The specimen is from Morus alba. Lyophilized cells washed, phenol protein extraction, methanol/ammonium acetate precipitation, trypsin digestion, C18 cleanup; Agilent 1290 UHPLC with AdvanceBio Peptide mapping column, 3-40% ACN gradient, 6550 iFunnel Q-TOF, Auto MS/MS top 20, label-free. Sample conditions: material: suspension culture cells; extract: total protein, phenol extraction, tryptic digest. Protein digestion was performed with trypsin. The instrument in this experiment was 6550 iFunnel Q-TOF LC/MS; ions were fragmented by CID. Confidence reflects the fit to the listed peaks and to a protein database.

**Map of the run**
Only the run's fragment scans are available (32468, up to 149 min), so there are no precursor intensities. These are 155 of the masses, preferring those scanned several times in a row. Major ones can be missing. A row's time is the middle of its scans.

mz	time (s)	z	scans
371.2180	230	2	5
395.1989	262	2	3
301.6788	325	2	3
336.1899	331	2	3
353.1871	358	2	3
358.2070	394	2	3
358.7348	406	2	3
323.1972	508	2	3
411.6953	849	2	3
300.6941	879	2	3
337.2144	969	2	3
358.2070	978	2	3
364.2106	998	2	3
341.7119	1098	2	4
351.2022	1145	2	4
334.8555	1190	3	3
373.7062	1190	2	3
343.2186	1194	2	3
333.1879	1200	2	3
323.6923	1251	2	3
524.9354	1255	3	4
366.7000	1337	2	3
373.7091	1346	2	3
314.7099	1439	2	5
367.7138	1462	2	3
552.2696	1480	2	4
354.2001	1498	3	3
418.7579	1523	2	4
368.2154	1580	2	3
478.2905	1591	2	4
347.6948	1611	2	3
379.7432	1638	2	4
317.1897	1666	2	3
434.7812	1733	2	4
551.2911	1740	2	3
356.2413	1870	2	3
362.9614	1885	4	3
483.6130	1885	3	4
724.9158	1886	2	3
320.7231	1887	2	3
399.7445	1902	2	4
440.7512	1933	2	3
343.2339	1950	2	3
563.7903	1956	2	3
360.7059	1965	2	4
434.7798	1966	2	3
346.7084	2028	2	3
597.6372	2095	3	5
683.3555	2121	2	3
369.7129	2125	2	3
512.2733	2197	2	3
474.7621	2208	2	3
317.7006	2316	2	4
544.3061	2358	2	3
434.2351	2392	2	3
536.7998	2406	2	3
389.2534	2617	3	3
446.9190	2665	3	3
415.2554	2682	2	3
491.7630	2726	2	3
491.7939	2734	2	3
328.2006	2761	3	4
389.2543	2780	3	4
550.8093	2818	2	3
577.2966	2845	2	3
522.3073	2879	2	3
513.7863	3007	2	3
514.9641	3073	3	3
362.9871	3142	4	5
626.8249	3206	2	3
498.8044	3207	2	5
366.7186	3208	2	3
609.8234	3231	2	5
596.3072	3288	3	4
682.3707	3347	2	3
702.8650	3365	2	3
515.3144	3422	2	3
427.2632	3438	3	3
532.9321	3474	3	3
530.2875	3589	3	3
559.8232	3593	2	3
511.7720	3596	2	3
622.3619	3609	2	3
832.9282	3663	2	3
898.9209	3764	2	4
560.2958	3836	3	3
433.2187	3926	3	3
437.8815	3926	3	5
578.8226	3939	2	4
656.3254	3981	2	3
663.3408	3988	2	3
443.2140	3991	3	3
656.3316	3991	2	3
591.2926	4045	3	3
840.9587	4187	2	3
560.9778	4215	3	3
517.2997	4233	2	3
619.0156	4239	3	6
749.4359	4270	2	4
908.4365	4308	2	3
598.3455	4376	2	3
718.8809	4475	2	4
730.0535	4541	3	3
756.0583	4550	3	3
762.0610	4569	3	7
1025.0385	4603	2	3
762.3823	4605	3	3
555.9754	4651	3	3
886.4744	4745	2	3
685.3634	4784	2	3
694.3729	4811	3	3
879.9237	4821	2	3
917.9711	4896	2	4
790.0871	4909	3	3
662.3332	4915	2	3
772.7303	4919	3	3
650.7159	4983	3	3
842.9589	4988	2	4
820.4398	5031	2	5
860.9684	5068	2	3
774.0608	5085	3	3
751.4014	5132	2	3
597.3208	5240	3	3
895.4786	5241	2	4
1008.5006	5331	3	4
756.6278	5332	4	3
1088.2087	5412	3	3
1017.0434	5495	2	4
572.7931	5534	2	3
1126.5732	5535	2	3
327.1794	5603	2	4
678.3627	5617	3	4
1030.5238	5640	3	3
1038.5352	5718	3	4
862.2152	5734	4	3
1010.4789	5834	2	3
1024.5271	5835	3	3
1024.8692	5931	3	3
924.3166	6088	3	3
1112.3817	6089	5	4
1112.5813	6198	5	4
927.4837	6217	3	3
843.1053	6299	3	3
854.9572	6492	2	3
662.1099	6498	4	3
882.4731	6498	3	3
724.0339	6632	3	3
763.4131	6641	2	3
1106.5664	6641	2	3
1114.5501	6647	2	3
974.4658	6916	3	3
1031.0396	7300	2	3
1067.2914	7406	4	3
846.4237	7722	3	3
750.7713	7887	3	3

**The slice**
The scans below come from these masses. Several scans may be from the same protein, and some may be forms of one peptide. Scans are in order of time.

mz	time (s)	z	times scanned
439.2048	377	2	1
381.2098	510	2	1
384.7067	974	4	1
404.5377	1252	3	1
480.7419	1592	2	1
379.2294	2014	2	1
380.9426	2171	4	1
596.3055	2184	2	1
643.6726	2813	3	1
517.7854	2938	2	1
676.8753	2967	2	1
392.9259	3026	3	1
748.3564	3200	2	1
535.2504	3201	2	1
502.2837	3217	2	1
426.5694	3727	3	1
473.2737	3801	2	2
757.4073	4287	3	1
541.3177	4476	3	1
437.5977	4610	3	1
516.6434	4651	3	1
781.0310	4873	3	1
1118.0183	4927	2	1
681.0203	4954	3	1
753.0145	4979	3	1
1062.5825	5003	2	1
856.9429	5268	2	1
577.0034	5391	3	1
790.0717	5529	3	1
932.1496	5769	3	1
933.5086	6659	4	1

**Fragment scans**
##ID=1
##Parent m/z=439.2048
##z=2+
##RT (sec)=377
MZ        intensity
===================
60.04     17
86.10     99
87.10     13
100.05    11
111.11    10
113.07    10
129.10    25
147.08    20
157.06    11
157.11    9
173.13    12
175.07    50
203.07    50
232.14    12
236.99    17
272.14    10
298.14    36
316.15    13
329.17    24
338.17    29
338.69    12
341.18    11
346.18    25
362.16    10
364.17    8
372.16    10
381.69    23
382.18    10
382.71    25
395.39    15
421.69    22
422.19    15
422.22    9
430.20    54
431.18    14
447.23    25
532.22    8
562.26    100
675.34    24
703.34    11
ID: DSLDTNGR
Certainty: 99%
Protein: Apoptosis-inducing factor-A-like protein (L484_012596, W9QTD4, Morus notabilis)
Ion assignments:
mz,ion
86.10,Imm-L/I
175.07,a(2)
203.07,b(2)
232.14,y(2)
298.14,b(3)-18
316.15,b(3)
329.17,y(6)-18(2+)
338.17,y(6)(2+)
346.18,y(3)
381.69,y(7)(2+)
430.20,prec-18(2+)
431.18,b(4)
447.23,y(4)
532.22,b(5)
562.26,y(5)
675.34,y(6)

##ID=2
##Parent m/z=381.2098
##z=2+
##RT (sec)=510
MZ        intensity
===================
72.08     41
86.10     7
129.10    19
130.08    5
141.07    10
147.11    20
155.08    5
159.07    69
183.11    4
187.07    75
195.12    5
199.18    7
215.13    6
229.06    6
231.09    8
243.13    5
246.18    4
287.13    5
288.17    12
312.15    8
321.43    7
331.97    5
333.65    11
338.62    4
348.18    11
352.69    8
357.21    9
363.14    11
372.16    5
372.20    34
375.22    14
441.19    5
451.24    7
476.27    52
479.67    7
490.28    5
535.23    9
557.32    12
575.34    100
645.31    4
ID: GEVTEVK
Certainty: 90%
Protein: monodehydroascorbate reductase (NADH) (L484_013778, W9QI51, Morus notabilis)
Ion assignments:
mz,ion
72.08,Imm-V
129.10,y(1)-18
147.11,y(1)
159.07,a(2)
187.07,b(2)
246.18,y(2)
288.17,y(5)(2+)
352.69,y(6)(2+)
357.21,y(3)-18
372.20,prec-18(2+)
375.22,y(3)
476.27,y(4)
557.32,y(5)-18
575.34,y(5)

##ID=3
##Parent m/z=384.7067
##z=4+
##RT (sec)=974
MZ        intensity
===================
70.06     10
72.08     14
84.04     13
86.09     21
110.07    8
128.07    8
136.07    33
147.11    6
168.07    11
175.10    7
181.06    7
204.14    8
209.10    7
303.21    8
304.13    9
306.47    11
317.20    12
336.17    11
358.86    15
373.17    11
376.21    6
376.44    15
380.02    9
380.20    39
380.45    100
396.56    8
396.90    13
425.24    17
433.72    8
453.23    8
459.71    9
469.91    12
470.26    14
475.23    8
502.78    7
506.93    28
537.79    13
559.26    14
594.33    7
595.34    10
ID: QGYIAHQHAQVVGK
Certainty: 80%
Not ruled out: another sequence or form (20%)
Protein: Apoptosis-inducing factor-A-like protein (L484_012596, W9QTD4, Morus notabilis), if the peptide is right
Ion assignments:
mz,ion
72.08,Imm-V
86.09,Imm-L/I
110.07,Imm-H
136.07,Imm-Y
204.14,y(2)
303.21,y(3)
336.17,b(9)(3+)
358.86,y(10)(3+)
380.20,prec-18(4+)
380.45,prec-17(4+)
396.56,y(11)(3+)
459.71,b(8)-17(2+)
469.91,y(13)(3+)
537.79,y(10)(2+)
559.26,b(10)-17(2+)
594.33,y(11)(2+)

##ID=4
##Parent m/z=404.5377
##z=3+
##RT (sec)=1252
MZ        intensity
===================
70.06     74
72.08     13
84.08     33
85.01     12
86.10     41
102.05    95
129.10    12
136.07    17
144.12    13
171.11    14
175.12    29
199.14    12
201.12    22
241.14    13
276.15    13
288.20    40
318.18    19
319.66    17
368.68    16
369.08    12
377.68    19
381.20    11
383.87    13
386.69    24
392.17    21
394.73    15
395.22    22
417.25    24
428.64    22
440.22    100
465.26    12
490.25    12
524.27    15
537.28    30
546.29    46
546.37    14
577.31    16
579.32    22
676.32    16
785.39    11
ID: RPADPEEELR
Certainty: 99%
Protein: dynamin GTPase (L484_012638, W9SHM5, Morus notabilis)
Ion assignments:
mz,ion
70.06,Imm-P
86.10,Imm-L/I
102.05,Imm-E
175.12,y(1)
288.20,y(2)
386.69,y(6)(2+)
417.25,y(3)
440.22,b(4)
537.28,b(5)
546.29,y(4)

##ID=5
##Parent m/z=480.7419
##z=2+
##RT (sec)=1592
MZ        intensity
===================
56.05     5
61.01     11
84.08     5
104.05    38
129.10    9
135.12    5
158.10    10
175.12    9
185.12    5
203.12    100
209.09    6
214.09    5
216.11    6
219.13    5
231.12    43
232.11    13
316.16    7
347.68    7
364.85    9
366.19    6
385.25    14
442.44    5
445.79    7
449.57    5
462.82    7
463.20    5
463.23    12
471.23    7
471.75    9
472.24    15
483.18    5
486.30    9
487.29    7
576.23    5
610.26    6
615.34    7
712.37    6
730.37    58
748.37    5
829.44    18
ID: MVDETPIR
Certainty: 90%
Protein: Xyloglucan endotransglucosylase/hydrolase (L484_018309, W9S2U9, Morus notabilis)
Ion assignments:
mz,ion
104.05,Imm-M
175.12,y(1)
203.12,a(2)
231.12,b(2)
385.25,y(3)
486.30,y(4)
615.34,y(5)
712.37,y(6)-18
730.37,y(6)
829.44,y(7)

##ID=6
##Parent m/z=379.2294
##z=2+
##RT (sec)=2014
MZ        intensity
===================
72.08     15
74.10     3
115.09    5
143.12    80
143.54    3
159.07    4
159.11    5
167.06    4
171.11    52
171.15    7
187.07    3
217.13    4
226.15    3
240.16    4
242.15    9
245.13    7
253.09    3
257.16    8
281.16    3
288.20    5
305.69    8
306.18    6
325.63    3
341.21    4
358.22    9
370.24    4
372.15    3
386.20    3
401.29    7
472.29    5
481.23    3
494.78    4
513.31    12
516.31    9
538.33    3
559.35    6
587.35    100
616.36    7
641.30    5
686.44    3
ID: AVADIIR
Certainty: 60%
Not ruled out: another sequence or form (40%)
Protein: T-complex protein 1 subunit gamma (L484_020407, W9RFH2, Morus notabilis), if the peptide is right
Ion assignments:
mz,ion
72.08,Imm-V
143.12,a(2)
159.07,internal AD-28
171.11,b(2)
187.07,internal AD
242.15,b(3)
288.20,y(2)
401.29,y(3)
516.31,y(4)
587.35,y(5)

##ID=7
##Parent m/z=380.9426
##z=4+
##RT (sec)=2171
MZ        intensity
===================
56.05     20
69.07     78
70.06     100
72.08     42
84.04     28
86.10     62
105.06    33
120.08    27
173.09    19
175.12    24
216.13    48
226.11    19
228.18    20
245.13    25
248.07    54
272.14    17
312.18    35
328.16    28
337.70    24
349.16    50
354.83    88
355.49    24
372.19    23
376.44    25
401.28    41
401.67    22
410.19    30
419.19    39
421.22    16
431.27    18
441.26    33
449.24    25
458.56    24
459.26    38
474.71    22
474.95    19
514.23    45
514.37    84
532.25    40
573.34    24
ID: FPTIPQEC(+57.02)VHHR
Certainty: 99%
Protein: Xyloglucan endotransglucosylase/hydrolase (L484_018309, W9S2U9, Morus notabilis)
Ion assignments:
mz,ion
70.06,Imm-P
72.08,Imm-V
84.04,Imm-E-18
86.10,Imm-L/I
120.08,Imm-F
175.12,y(1)
245.13,b(2)
312.18,y(2)
328.16,b(3)-18
354.83,y(8)(3+)
410.19,y(6)-18(2+)
419.19,y(6)(2+)
449.24,y(3)
458.56,y(11)(3+)
459.26,b(4)
474.71,y(7)-17(2+)

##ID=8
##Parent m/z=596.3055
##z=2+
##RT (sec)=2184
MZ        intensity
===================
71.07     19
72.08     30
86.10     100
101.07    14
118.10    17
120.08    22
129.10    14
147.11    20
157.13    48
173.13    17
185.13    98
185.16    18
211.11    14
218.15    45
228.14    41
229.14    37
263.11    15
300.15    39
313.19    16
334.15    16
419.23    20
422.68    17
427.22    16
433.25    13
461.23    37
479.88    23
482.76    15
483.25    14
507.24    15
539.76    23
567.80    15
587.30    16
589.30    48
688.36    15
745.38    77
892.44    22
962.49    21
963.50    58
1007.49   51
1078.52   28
ID: LADFGVQGADAK
Certainty: 99%
Protein: monodehydroascorbate reductase (NADH) (L484_013778, W9QI51, Morus notabilis)
Ion assignments:
mz,ion
72.08,Imm-V
86.10,Imm-L/I
101.07,Imm-Q
120.08,Imm-F
147.11,y(1)
157.13,a(2)
185.13,b(2)
218.15,y(2)
300.15,b(3)
461.23,y(5)
539.76,y(11)(2+)
587.30,prec-18(2+)
589.30,y(6)
688.36,y(7)
745.38,y(8)
892.44,y(9)
1007.49,y(10)
1078.52,y(11)

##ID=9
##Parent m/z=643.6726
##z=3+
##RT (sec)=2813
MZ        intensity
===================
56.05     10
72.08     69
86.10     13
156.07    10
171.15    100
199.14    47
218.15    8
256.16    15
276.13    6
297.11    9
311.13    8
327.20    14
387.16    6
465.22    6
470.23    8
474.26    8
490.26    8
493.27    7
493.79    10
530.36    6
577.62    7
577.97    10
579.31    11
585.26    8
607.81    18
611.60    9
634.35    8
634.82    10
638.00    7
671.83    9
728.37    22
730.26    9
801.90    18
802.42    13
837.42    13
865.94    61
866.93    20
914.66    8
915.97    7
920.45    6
ID: VVGAFLEGGNPDENKAIAK
Certainty: 90%
Protein: monodehydroascorbate reductase (NADH) (L484_013778, W9QI51, Morus notabilis)
Ion assignments:
mz,ion
72.08,Imm-V
86.10,Imm-L/I
171.15,a(2)
199.14,b(2)
218.15,y(2)
256.16,b(3)
276.13,internal GAF
327.20,b(4)
474.26,b(5)
493.27,y(9)(2+)
638.00,prec-17(3+)
671.83,y(13)(2+)
728.37,y(14)(2+)
801.90,y(15)(2+)
837.42,y(16)(2+)
865.94,y(17)(2+)

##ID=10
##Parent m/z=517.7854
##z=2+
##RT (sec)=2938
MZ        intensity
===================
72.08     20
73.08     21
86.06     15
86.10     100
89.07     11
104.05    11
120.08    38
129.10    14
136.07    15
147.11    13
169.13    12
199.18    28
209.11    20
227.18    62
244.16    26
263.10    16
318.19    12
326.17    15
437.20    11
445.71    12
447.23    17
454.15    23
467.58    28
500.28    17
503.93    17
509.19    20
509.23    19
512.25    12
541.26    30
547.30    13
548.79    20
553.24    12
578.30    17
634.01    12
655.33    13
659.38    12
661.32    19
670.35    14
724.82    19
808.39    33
ID: ILFDVANSR
Certainty: 98%
Protein: a variant or close relative of Aspartic proteinase nepenthesin-1 (L484_023982, W9R8P6, Morus notabilis)
Ion assignments:
mz,ion
72.08,Imm-V
86.10,Imm-L/I
120.08,Imm-F
199.18,a(2)
227.18,b(2)
447.23,y(4)
659.38,b(6)
661.32,y(6)
808.39,y(7)

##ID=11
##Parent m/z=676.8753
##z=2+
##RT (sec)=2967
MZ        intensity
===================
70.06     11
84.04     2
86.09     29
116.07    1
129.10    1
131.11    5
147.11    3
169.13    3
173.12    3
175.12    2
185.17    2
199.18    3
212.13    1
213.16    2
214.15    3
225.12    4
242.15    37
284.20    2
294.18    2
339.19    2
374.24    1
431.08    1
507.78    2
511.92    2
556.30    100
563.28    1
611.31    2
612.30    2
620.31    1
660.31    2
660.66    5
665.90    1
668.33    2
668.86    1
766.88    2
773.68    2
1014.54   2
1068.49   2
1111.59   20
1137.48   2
ID: IQPPVESLDQVK
Certainty: 90%
Protein: monodehydroascorbate reductase (NADH) (L484_013778, W9QI51, Morus notabilis)
Ion assignments:
mz,ion
70.06,Imm-P
84.04,Imm-E-18
86.09,Imm-L/I
129.10,y(1)-18
147.11,y(1)
214.15,a(2)
225.12,b(2)-17
242.15,b(2)
374.24,y(3)
507.78,y(9)(2+)
556.30,y(10)(2+)
1014.54,y(9)
1111.59,y(10)

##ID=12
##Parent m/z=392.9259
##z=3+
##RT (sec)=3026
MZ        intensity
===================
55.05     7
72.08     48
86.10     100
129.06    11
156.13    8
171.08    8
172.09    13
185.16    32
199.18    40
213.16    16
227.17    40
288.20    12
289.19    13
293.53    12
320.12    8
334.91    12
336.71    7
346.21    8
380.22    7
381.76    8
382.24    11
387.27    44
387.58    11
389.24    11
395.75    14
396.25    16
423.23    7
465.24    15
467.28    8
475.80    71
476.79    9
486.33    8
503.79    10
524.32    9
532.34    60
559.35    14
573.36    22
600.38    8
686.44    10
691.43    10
ID: LLRPPNVVLR
Certainty: 99%
Protein: DCD domain-containing protein (L484_010208, W9RSQ4, Morus notabilis)
Ion assignments:
mz,ion
72.08,Imm-V
86.10,Imm-L/I
185.16,internal VL-28
199.18,a(2)
213.16,internal VL
227.17,b(2)
288.20,y(2)
289.19,b(5)(2+)
346.21,b(6)(2+)
387.27,y(3)
389.24,y(7)-17(2+)
395.75,b(7)(2+)
467.28,y(8)-17(2+)
475.80,y(8)(2+)
486.33,y(4)
532.34,y(9)(2+)
600.38,y(5)
691.43,b(6)

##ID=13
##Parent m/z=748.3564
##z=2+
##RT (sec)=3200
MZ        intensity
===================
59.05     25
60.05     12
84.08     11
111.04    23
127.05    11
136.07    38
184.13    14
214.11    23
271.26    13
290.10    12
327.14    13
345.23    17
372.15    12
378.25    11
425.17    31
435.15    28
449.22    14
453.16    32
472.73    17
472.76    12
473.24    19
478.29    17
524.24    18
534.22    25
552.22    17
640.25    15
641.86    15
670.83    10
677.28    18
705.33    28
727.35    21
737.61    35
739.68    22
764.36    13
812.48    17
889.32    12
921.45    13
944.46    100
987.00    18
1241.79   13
ID: no reliable match

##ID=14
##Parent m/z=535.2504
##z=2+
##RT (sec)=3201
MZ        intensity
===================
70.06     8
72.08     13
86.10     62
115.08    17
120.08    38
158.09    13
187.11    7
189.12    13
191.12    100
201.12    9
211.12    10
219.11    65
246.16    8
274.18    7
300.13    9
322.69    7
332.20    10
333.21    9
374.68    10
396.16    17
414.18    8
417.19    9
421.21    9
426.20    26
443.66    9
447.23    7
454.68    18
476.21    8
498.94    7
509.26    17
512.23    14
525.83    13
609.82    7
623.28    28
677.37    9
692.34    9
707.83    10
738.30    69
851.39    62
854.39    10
ID: AFIDFDDAR
Certainty: 98%
Protein: Serine/arginine-rich splicing factor 7 (L484_019856, W9SK82, Morus notabilis)
Ion assignments:
mz,ion
86.10,Imm-L/I
120.08,Imm-F
191.12,a(2)
219.11,b(2)
246.16,y(2)
332.20,b(3)
417.19,y(7)-18(2+)
426.20,y(7)(2+)
447.23,b(4)
476.21,y(4)
623.28,y(5)
738.30,y(6)
851.39,y(7)

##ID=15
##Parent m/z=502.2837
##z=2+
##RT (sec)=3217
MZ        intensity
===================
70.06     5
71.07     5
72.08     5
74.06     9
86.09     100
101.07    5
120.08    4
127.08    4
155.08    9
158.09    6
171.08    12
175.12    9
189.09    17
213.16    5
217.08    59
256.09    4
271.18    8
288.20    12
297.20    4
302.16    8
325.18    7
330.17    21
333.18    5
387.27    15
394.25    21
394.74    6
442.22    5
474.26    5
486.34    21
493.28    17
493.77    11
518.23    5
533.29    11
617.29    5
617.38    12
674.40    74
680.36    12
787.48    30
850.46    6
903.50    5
ID: TDIGMVVIR
Certainty: 99%
Protein: Small nuclear ribonucleoprotein G (L484_019147, W9RGQ3, Morus notabilis)
Ion assignments:
mz,ion
72.08,Imm-V
74.06,Imm-T
86.09,Imm-L/I
158.09,y(1)-17
175.12,y(1)
189.09,a(2)
217.08,b(2)
271.18,y(2)-17
288.20,y(2)
330.17,b(3)
387.27,y(3)
394.25,y(7)(2+)
486.34,y(4)
493.28,prec-18(2+)
493.77,prec-17(2+)
518.23,b(5)
617.29,b(6)
617.38,y(5)
674.40,y(6)
787.48,y(7)
Likely co-fragmented peptide: GPGLFSEIGK (2+, m/z 502.78): b(2) 155.08, b(4) 325.18, y(5) 533.29, y(6) 680.36, y(8) 850.46

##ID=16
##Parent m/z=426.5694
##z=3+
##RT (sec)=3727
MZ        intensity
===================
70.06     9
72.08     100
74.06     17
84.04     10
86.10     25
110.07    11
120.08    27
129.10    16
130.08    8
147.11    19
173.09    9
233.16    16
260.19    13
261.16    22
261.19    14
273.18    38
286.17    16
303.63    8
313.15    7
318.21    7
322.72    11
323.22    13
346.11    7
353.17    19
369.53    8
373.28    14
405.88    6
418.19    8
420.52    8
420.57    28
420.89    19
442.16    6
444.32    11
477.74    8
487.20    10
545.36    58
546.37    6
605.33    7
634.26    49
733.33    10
ID: FHSDFVTAIIK
Certainty: 99%
Protein: Peroxidase (L484_002213, W9QCN8, Morus notabilis)
Ion assignments:
mz,ion
72.08,Imm-V
86.10,Imm-L/I
110.07,Imm-H
120.08,Imm-F
129.10,y(1)-18
130.08,y(1)-17
147.11,y(1)
260.19,y(2)
273.18,y(5)(2+)
286.17,internal TAI
322.72,y(6)(2+)
373.28,y(3)
420.57,prec-18(3+)
420.89,prec-17(3+)
444.32,y(4)
487.20,b(4)
545.36,y(5)
634.26,b(5)
733.33,b(6)

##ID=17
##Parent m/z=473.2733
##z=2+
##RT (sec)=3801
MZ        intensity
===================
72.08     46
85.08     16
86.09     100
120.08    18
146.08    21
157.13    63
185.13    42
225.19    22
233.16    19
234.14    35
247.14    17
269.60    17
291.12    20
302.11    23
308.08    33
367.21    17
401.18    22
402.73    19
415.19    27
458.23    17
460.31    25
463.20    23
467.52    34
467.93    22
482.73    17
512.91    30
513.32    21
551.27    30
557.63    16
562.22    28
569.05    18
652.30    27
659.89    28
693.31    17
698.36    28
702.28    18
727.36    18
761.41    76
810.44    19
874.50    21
ID: ALN(+0.98)WLISK
Certainty: 95%
Protein: Apoptosis-inducing factor-A-like protein (L484_012596, W9QTD4, Morus notabilis)
Ion assignments:
mz,ion
86.09,Imm-L/I
157.13,a(2)
185.13,b(2)
234.14,y(2)
415.19,internal LN(+0.98)W
460.31,y(4)
761.41,y(6)
874.50,y(7)

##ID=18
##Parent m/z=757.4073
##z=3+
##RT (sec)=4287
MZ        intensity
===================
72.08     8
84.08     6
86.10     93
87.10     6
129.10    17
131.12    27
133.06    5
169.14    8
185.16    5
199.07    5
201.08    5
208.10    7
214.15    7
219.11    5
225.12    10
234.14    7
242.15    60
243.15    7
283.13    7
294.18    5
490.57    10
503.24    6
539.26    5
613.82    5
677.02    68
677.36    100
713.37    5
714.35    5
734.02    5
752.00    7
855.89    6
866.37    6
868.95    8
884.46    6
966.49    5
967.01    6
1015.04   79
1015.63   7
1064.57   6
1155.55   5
Compared with scan 11, the neutral mass is about 917.46 Da heavier. The peaks in common include that scan's b(2). Shifted by that mass, divided by the ion's charge: that scan's y(1) to 1064.57 (y(10) here), y(9)(2+) to 966.49 (y(18)(2+) here), y(10)(2+) to 1015.04 (y(19)(2+) here).
ID: IQPPVESLDQVKNEGLAFASK
Certainty: 60%
Not ruled out: another sequence or form (40%)
Protein: monodehydroascorbate reductase (NADH) (L484_013778, W9QI51, Morus notabilis), if the peptide is right
Ion assignments:
mz,ion
72.08,Imm-V
84.08,Imm-K-17
86.10,Imm-L/I
129.10,y(1)-18
214.15,a(2)
219.11,internal AF
225.12,b(2)-17
234.14,y(2)
242.15,b(2)
294.18,internal PPV
677.02,y(19)(3+)
677.36,y(19)(3+)+i
966.49,y(18)(2+)
1015.04,y(19)(2+)
1064.57,y(10)

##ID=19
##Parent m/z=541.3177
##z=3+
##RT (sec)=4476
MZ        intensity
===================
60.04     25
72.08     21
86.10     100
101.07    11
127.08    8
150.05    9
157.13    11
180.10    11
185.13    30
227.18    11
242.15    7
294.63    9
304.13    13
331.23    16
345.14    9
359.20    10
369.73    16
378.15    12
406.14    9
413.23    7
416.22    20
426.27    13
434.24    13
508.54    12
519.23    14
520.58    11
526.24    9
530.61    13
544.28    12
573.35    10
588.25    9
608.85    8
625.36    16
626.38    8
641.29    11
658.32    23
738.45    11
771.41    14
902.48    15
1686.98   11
ID: ALAAVQALLLNQGPSR
Certainty: 99%
Protein: dynamin GTPase (L484_012638, W9SHM5, Morus notabilis)
Ion assignments:
mz,ion
60.04,Imm-S
72.08,Imm-V
86.10,Imm-L/I
101.07,Imm-Q
157.13,a(2)
180.10,y(3)(2+)
185.13,b(2)
227.18,internal LL
359.20,y(3)
416.22,y(4)
426.27,b(5)
434.24,y(8)-17(2+)
544.28,y(5)
625.36,b(7)
641.29,y(6)-17
658.32,y(6)
738.45,b(8)
771.41,y(7)

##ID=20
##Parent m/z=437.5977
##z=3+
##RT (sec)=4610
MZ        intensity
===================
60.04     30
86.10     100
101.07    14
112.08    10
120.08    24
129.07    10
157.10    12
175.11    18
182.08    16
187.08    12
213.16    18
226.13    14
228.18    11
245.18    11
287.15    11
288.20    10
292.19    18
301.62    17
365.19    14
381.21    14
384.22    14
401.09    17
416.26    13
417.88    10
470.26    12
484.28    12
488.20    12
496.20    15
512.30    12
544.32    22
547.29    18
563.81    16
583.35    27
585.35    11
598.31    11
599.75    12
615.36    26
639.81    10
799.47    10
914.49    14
ID: IALVDALAQQIR
Certainty: 99%
Protein: dynamin GTPase (L484_012638, W9SHM5, Morus notabilis)
Ion assignments:
mz,ion
86.10,Imm-L/I
101.07,Imm-Q
175.11,y(1)
288.20,y(2)
384.22,internal ALAQ
416.26,y(3)
512.30,b(5)
544.32,y(4)
583.35,b(6)
615.36,y(5)
799.47,y(7)
914.49,y(8)

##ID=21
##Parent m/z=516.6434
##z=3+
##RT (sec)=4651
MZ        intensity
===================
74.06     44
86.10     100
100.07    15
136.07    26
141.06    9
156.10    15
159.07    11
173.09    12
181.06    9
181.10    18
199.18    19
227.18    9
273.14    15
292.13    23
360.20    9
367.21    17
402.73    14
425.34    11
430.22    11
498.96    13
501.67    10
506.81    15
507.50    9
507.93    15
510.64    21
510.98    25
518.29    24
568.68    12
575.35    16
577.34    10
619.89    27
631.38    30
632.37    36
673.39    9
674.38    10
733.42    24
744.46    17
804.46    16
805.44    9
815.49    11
ID: YQILIIATGSTVIR
Certainty: 99%
Protein: monodehydroascorbate reductase (NADH) (L484_013778, W9QI51, Morus notabilis)
Ion assignments:
mz,ion
74.06,Imm-T
86.10,Imm-L/I
136.07,Imm-Y
173.09,internal AT
292.13,b(2)
367.21,y(7)(2+)
402.73,y(8)(2+)
506.81,y(10)-18(2+)
510.64,prec-18(3+)
510.98,prec-17(3+)
518.29,b(4)
575.35,y(5)
619.89,y(12)-18(2+)
631.38,b(5)
632.37,y(6)
733.42,y(7)
744.46,b(6)
804.46,y(8)
815.49,b(7)

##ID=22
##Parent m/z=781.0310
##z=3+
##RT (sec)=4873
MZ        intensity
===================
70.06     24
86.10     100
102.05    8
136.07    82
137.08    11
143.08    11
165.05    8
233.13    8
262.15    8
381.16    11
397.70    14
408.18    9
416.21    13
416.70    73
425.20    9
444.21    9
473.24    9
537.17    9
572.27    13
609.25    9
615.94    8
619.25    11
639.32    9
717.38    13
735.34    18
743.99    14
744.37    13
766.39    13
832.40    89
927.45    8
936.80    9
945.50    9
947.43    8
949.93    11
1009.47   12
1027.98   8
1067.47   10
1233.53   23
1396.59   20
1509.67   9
ID: ASEGVGPVEEYDYLPYFYSR
Certainty: 90%
Protein: monodehydroascorbate reductase (NADH) (L484_013778, W9QI51, Morus notabilis)
Ion assignments:
mz,ion
70.06,Imm-P
86.10,Imm-L/I
136.07,Imm-Y
137.08,Imm-Y+i
262.15,y(2)
408.18,y(3)-17
416.21,a(5)
416.70,y(6)(2+)
444.21,b(5)
473.24,y(7)(2+)
572.27,y(4)
735.34,y(5)
832.40,y(6)
1233.53,b(12)
1396.59,b(13)
1509.67,b(14)

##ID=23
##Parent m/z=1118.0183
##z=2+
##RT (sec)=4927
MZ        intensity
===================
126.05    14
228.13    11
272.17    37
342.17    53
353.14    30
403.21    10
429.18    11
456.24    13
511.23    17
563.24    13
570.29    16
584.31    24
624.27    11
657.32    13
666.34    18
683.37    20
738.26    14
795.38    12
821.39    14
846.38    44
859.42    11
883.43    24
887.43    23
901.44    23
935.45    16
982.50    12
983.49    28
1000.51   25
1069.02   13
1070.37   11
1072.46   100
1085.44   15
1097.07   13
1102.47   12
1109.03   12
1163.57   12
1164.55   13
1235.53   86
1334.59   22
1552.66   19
ID: INNLEVSMVYPEPWC(+57.02)MPR
Certainty: 99%
Protein: monodehydroascorbate reductase (NADH) (L484_013778, W9QI51, Morus notabilis)
Ion assignments:
mz,ion
228.13,b(2)
272.17,y(2)
342.17,b(3)
403.21,y(3)
563.24,y(4)
584.31,b(5)
666.34,b(6)-17
683.37,b(6)
846.38,y(6)
883.43,b(8)-18
901.44,b(8)
982.50,b(9)-18
983.49,b(9)-17
1000.51,b(9)
1072.46,y(8)
1109.03,prec-18(2+)
1163.57,b(10)
1235.53,y(9)
1334.59,y(10)
1552.66,y(12)

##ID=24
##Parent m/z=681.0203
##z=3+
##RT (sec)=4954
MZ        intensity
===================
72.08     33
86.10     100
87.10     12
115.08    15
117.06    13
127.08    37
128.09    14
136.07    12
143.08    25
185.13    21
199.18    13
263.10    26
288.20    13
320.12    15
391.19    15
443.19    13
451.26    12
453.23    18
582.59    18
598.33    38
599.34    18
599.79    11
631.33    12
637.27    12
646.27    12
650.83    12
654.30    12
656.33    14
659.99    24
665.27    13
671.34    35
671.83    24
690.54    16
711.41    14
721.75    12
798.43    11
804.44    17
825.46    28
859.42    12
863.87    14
ID: LADFGVQGADAK(+43.01)NIFYLR
Certainty: 40%
Not ruled out: another sequence or form (60%)
Protein: monodehydroascorbate reductase (NADH) (L484_013778, W9QI51, Morus notabilis), if the peptide is right
Ion assignments:
mz,ion
72.08,Imm-V
86.10,Imm-L/I
87.10,Imm-L/I+i
136.07,Imm-Y
185.13,b(2)
288.20,y(2)
320.12,internal DFG
451.26,y(3)
598.33,y(4)
599.79,b(12)-18(2+)
711.41,y(5)
825.46,y(6)
859.42,b(9)

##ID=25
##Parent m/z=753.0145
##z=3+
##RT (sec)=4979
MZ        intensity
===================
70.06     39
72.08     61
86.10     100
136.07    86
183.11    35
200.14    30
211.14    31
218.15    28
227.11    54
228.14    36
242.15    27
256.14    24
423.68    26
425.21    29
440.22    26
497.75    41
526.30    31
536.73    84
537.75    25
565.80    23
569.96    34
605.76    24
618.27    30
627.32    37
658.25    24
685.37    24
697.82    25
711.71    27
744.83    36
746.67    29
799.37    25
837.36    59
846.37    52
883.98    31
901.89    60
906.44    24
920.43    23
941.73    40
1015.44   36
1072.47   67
ID: INNLEVSMVYPEPWC(+57.02)MPR + a sodium ion in place of a proton (+21.982 Da) (site open)
Certainty: 40%
Not ruled out: another sequence or form (60%)
Protein: monodehydroascorbate reductase (NADH) (L484_013778, W9QI51, Morus notabilis), if the peptide is right
Ion assignments:
mz,ion
70.06,Imm-P
72.08,Imm-V
86.10,Imm-L/I
136.07,Imm-Y
200.14,a(2)
228.14,b(2)
423.68,y(6)(2+)
536.73,y(8)(2+)
618.27,y(9)(2+)
846.37,y(6)
901.89,y(14)(2+)
1015.44,y(16)(2+)
1072.47,y(8)

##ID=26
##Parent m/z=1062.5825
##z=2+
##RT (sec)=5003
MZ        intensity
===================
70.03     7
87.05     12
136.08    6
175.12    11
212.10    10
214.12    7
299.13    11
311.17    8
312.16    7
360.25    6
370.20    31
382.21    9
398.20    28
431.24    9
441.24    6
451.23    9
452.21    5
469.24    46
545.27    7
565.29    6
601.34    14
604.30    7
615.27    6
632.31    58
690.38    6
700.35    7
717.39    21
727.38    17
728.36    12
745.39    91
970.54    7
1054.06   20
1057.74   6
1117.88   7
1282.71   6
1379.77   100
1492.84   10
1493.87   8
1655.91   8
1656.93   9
ID: none found

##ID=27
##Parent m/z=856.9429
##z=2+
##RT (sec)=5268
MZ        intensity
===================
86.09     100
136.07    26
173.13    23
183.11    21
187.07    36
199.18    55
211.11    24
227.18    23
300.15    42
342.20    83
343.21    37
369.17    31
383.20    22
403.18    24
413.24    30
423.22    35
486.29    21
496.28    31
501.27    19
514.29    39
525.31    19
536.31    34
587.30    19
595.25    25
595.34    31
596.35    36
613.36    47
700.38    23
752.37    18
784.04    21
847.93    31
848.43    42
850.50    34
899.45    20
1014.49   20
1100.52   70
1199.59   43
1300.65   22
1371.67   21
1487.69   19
ID: LLDATVSNFESIFEK
Certainty: 99%
Protein: Thioredoxin-like protein Clot (L484_013059, W9QYW1, Morus notabilis)
Ion assignments:
mz,ion
86.09,Imm-L/I
199.18,a(2)
227.18,b(2)
342.20,b(3)
413.24,b(4)
423.22,y(3)
486.29,a(5)
496.28,b(5)-18
514.29,b(5)
536.31,y(4)
595.34,b(6)-18
613.36,b(6)
700.38,b(7)
752.37,y(6)
847.93,prec-18(2+)
848.43,prec-17(2+)
899.45,y(7)
1100.52,y(9)
1199.59,y(10)
1300.65,y(11)
1371.67,y(12)

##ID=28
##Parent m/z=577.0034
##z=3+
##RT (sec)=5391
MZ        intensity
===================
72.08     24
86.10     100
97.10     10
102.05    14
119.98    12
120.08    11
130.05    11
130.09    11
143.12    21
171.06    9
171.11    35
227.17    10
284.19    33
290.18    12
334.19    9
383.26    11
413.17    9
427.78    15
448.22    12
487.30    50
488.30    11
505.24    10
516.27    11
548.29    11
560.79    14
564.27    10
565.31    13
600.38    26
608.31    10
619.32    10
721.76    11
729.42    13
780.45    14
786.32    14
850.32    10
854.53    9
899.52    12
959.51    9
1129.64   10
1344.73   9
ID: AVIVGGGYIGLELGAALR
Certainty: 90%
Protein: monodehydroascorbate reductase (NADH) (L484_013778, W9QI51, Morus notabilis)
Ion assignments:
mz,ion
72.08,Imm-V
86.10,Imm-L/I
143.12,a(2)
171.11,b(2)
284.19,b(3)
383.26,b(4)
487.30,y(5)
600.38,y(6)
729.42,y(7)
899.52,y(9)
1129.64,b(12)

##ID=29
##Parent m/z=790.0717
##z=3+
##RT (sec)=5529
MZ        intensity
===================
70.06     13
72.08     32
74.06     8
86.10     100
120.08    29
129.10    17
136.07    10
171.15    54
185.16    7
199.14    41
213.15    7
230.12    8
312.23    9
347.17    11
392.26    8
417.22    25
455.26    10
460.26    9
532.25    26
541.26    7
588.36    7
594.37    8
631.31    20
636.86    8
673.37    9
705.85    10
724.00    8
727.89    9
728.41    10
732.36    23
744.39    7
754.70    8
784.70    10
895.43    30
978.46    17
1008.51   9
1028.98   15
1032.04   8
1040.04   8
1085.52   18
ID: AAFGLGVGATILN(+0.98)SSLYTVDGGQR
Certainty: 75%
Not ruled out: AAFGLGVGATILNSSLYTVDGGQR isolated at M+1 (5%); another sequence or form (20%)
The 1 Da shift has two readings: isotope or deamidation.
Protein: Prohibitin (L484_017655, W9S8G3, Morus notabilis), if the peptide is right
Ion assignments (top candidate):
mz,ion
72.08,Imm-V
74.06,Imm-T
86.10,Imm-L/I
120.08,Imm-F
136.07,Imm-Y
347.17,b(4)
417.22,y(4)
460.26,b(5)
532.25,y(5)
631.31,y(6)
673.37,b(8)
705.85,y(13)(2+)
732.36,y(7)
744.39,b(9)
895.43,y(8)
1008.51,y(9)
1040.04,y(21)(2+)

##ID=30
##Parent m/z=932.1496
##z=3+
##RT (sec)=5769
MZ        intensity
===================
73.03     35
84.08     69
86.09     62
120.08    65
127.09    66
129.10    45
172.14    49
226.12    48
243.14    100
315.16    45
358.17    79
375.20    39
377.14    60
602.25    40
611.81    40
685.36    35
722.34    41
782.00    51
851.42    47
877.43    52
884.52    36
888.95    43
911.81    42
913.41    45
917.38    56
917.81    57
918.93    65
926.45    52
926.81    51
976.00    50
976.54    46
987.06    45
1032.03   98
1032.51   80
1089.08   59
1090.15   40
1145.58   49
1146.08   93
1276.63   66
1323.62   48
ID: AK(+43.01)DFNILLDDVAITHLSYSPEFSR
Certainty: 40%
Not ruled out: another sequence or form (60%)
Protein: Prohibitin (L484_017655, W9S8G3, Morus notabilis), if the peptide is right
Ion assignments:
mz,ion
86.09,Imm-L/I
120.08,Imm-F
226.12,b(2)-17
243.14,b(2)
358.17,b(3)
375.20,internal FNI
602.25,b(5)-17
611.81,y(10)(2+)
722.34,y(6)
851.42,y(22)(3+)
918.93,y(16)(2+)
926.45,prec-17(3+)
1032.03,y(18)(2+)
1145.58,y(20)(2+)
1146.08,y(20)(2+)+i
1276.63,y(22)(2+)
1323.62,y(11)

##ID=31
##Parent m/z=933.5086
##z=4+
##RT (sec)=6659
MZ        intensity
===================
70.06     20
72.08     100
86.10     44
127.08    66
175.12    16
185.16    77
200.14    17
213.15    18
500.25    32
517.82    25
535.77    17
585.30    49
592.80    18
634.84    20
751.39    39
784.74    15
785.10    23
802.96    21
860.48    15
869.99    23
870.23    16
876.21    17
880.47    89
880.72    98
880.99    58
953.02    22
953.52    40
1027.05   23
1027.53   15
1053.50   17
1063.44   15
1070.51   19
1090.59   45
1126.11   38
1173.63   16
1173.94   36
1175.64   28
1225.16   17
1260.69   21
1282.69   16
ID: VLPSIGNEVMK(+43.01)AVVAQFNADQLLTDRPHVSALVR
Certainty: 25%
Not ruled out: (+43.01)-VLPSIGNEVMKAVVAQFNADQLLTDRPHVSALVR (10%); another sequence or form (65%)
These differ only in where the modification sits.
Protein: Prohibitin (L484_017655, W9S8G3, Morus notabilis), if the peptide is right
Ion assignments (top candidate):
mz,ion
70.06,Imm-P
72.08,Imm-V
86.10,Imm-L/I
175.12,y(1)
185.16,a(2)
517.82,y(9)(2+)
802.96,y(14)(2+)
860.48,y(15)(2+)
880.47,y(32)(4+)
880.72,y(32)(4+)+i
953.02,y(17)(2+)
953.52,y(17)(2+)+i
1090.59,y(19)(2+)
1126.11,y(20)(2+)
1173.63,y(32)(3+)
1175.64,y(21)(2+)
1225.16,y(22)(2+)
1260.69,y(23)(2+)
1282.69,b(12)

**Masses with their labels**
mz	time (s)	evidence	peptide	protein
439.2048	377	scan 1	DSLDTNGR	Apoptosis-inducing factor-A-like protein (W9QTD4)
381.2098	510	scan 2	GEVTEVK	monodehydroascorbate reductase (NADH) (W9QI51)
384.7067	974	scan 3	QGYIAHQHAQVVGK (uncertain)	Apoptosis-inducing factor-A-like protein (W9QTD4), if the peptide is right
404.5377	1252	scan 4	RPADPEEELR	dynamin GTPase (W9SHM5)
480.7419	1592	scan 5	MVDETPIR	Xyloglucan endotransglucosylase/hydrolase (W9S2U9)
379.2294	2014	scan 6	AVADIIR (uncertain)	T-complex protein 1 subunit gamma (W9RFH2), if the peptide is right
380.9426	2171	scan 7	FPTIPQEC(+57.02)VHHR	Xyloglucan endotransglucosylase/hydrolase (W9S2U9)
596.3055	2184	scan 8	LADFGVQGADAK	monodehydroascorbate reductase (NADH) (W9QI51)
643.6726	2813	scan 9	VVGAFLEGGNPDENKAIAK	monodehydroascorbate reductase (NADH) (W9QI51)
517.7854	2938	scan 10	ILFDVANSR	a variant or close relative of Aspartic proteinase nepenthesin-1 (W9R8P6)
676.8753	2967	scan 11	IQPPVESLDQVK	monodehydroascorbate reductase (NADH) (W9QI51)
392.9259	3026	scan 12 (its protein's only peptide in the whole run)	LLRPPNVVLR	DCD domain-containing protein (W9RSQ4) (rests on one peptide)
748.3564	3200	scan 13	no label	-
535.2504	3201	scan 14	AFIDFDDAR	Serine/arginine-rich splicing factor 7 (W9SK82)
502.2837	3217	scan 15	TDIGMVVIR	Small nuclear ribonucleoprotein G (W9RGQ3)
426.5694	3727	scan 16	FHSDFVTAIIK	Peroxidase (W9QCN8)
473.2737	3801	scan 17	ALN(+0.98)WLISK	Apoptosis-inducing factor-A-like protein (W9QTD4)
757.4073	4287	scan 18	IQPPVESLDQVKNEGLAFASK (uncertain)	monodehydroascorbate reductase (NADH) (W9QI51), if the peptide is right
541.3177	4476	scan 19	ALAAVQALLLNQGPSR	dynamin GTPase (W9SHM5)
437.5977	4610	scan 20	IALVDALAQQIR	dynamin GTPase (W9SHM5)
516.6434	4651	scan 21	YQILIIATGSTVIR	monodehydroascorbate reductase (NADH) (W9QI51)
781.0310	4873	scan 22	ASEGVGPVEEYDYLPYFYSR	monodehydroascorbate reductase (NADH) (W9QI51)
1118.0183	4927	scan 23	INNLEVSMVYPEPWC(+57.02)MPR	monodehydroascorbate reductase (NADH) (W9QI51)
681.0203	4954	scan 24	LADFGVQGADAK(+43.01)NIFYLR (only a guess)	monodehydroascorbate reductase (NADH) (W9QI51), if the peptide is right
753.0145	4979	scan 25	INNLEVSMVYPEPWC(+57.02)MPR with a sodium ion in place of a proton (+21.982 Da); the site is not settled (only a guess)	monodehydroascorbate reductase (NADH) (W9QI51), if the peptide is right
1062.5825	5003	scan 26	no label	-
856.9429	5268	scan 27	LLDATVSNFESIFEK	Thioredoxin-like protein Clot (W9QYW1)
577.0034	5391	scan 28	AVIVGGGYIGLELGAALR	monodehydroascorbate reductase (NADH) (W9QI51)
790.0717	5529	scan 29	AAFGLGVGATILN(+0.98)SSLYTVDGGQR (uncertain)	Prohibitin (W9S8G3), if the peptide is right
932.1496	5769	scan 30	AK(+43.01)DFNILLDDVAITHLSYSPEFSR (only a guess)	Prohibitin (W9S8G3), if the peptide is right
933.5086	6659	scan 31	VLPSIGNEVMK(+43.01)AVVAQFNADQLLTDRPHVSALVR (only a guess)	Prohibitin (W9S8G3), if the peptide is right

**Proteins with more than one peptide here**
- Scans 1 and 17: 2 peptides of Apoptosis-inducing factor-A-like protein (L484_012596, W9QTD4, Morus notabilis). These scans cover residues 180-187 and 240-247 of its 317 residues. Scan 3 may belong here too.
- Scans 2, 8, 9, 11, 21, 22, 23 and 28: 8 peptides of monodehydroascorbate reductase (NADH) (L484_013778, W9QI51, Morus notabilis). These scans cover residues 115-140, 166-201, 237-243, 331-350, 419-437 and 441-452 of its 462 residues. Scans 18, 24 and 25 may belong here too.
- Scans 4, 19 and 20: 3 peptides of dynamin GTPase (L484_012638, W9SHM5, Morus notabilis). These scans cover residues 216-231, 287-298 and 731-740 of its 925 residues.
- Scans 5 and 7: 2 peptides of Xyloglucan endotransglucosylase/hydrolase (L484_018309, W9S2U9, Morus notabilis). These scans cover residues 154-161 and 279-290 of its 291 residues.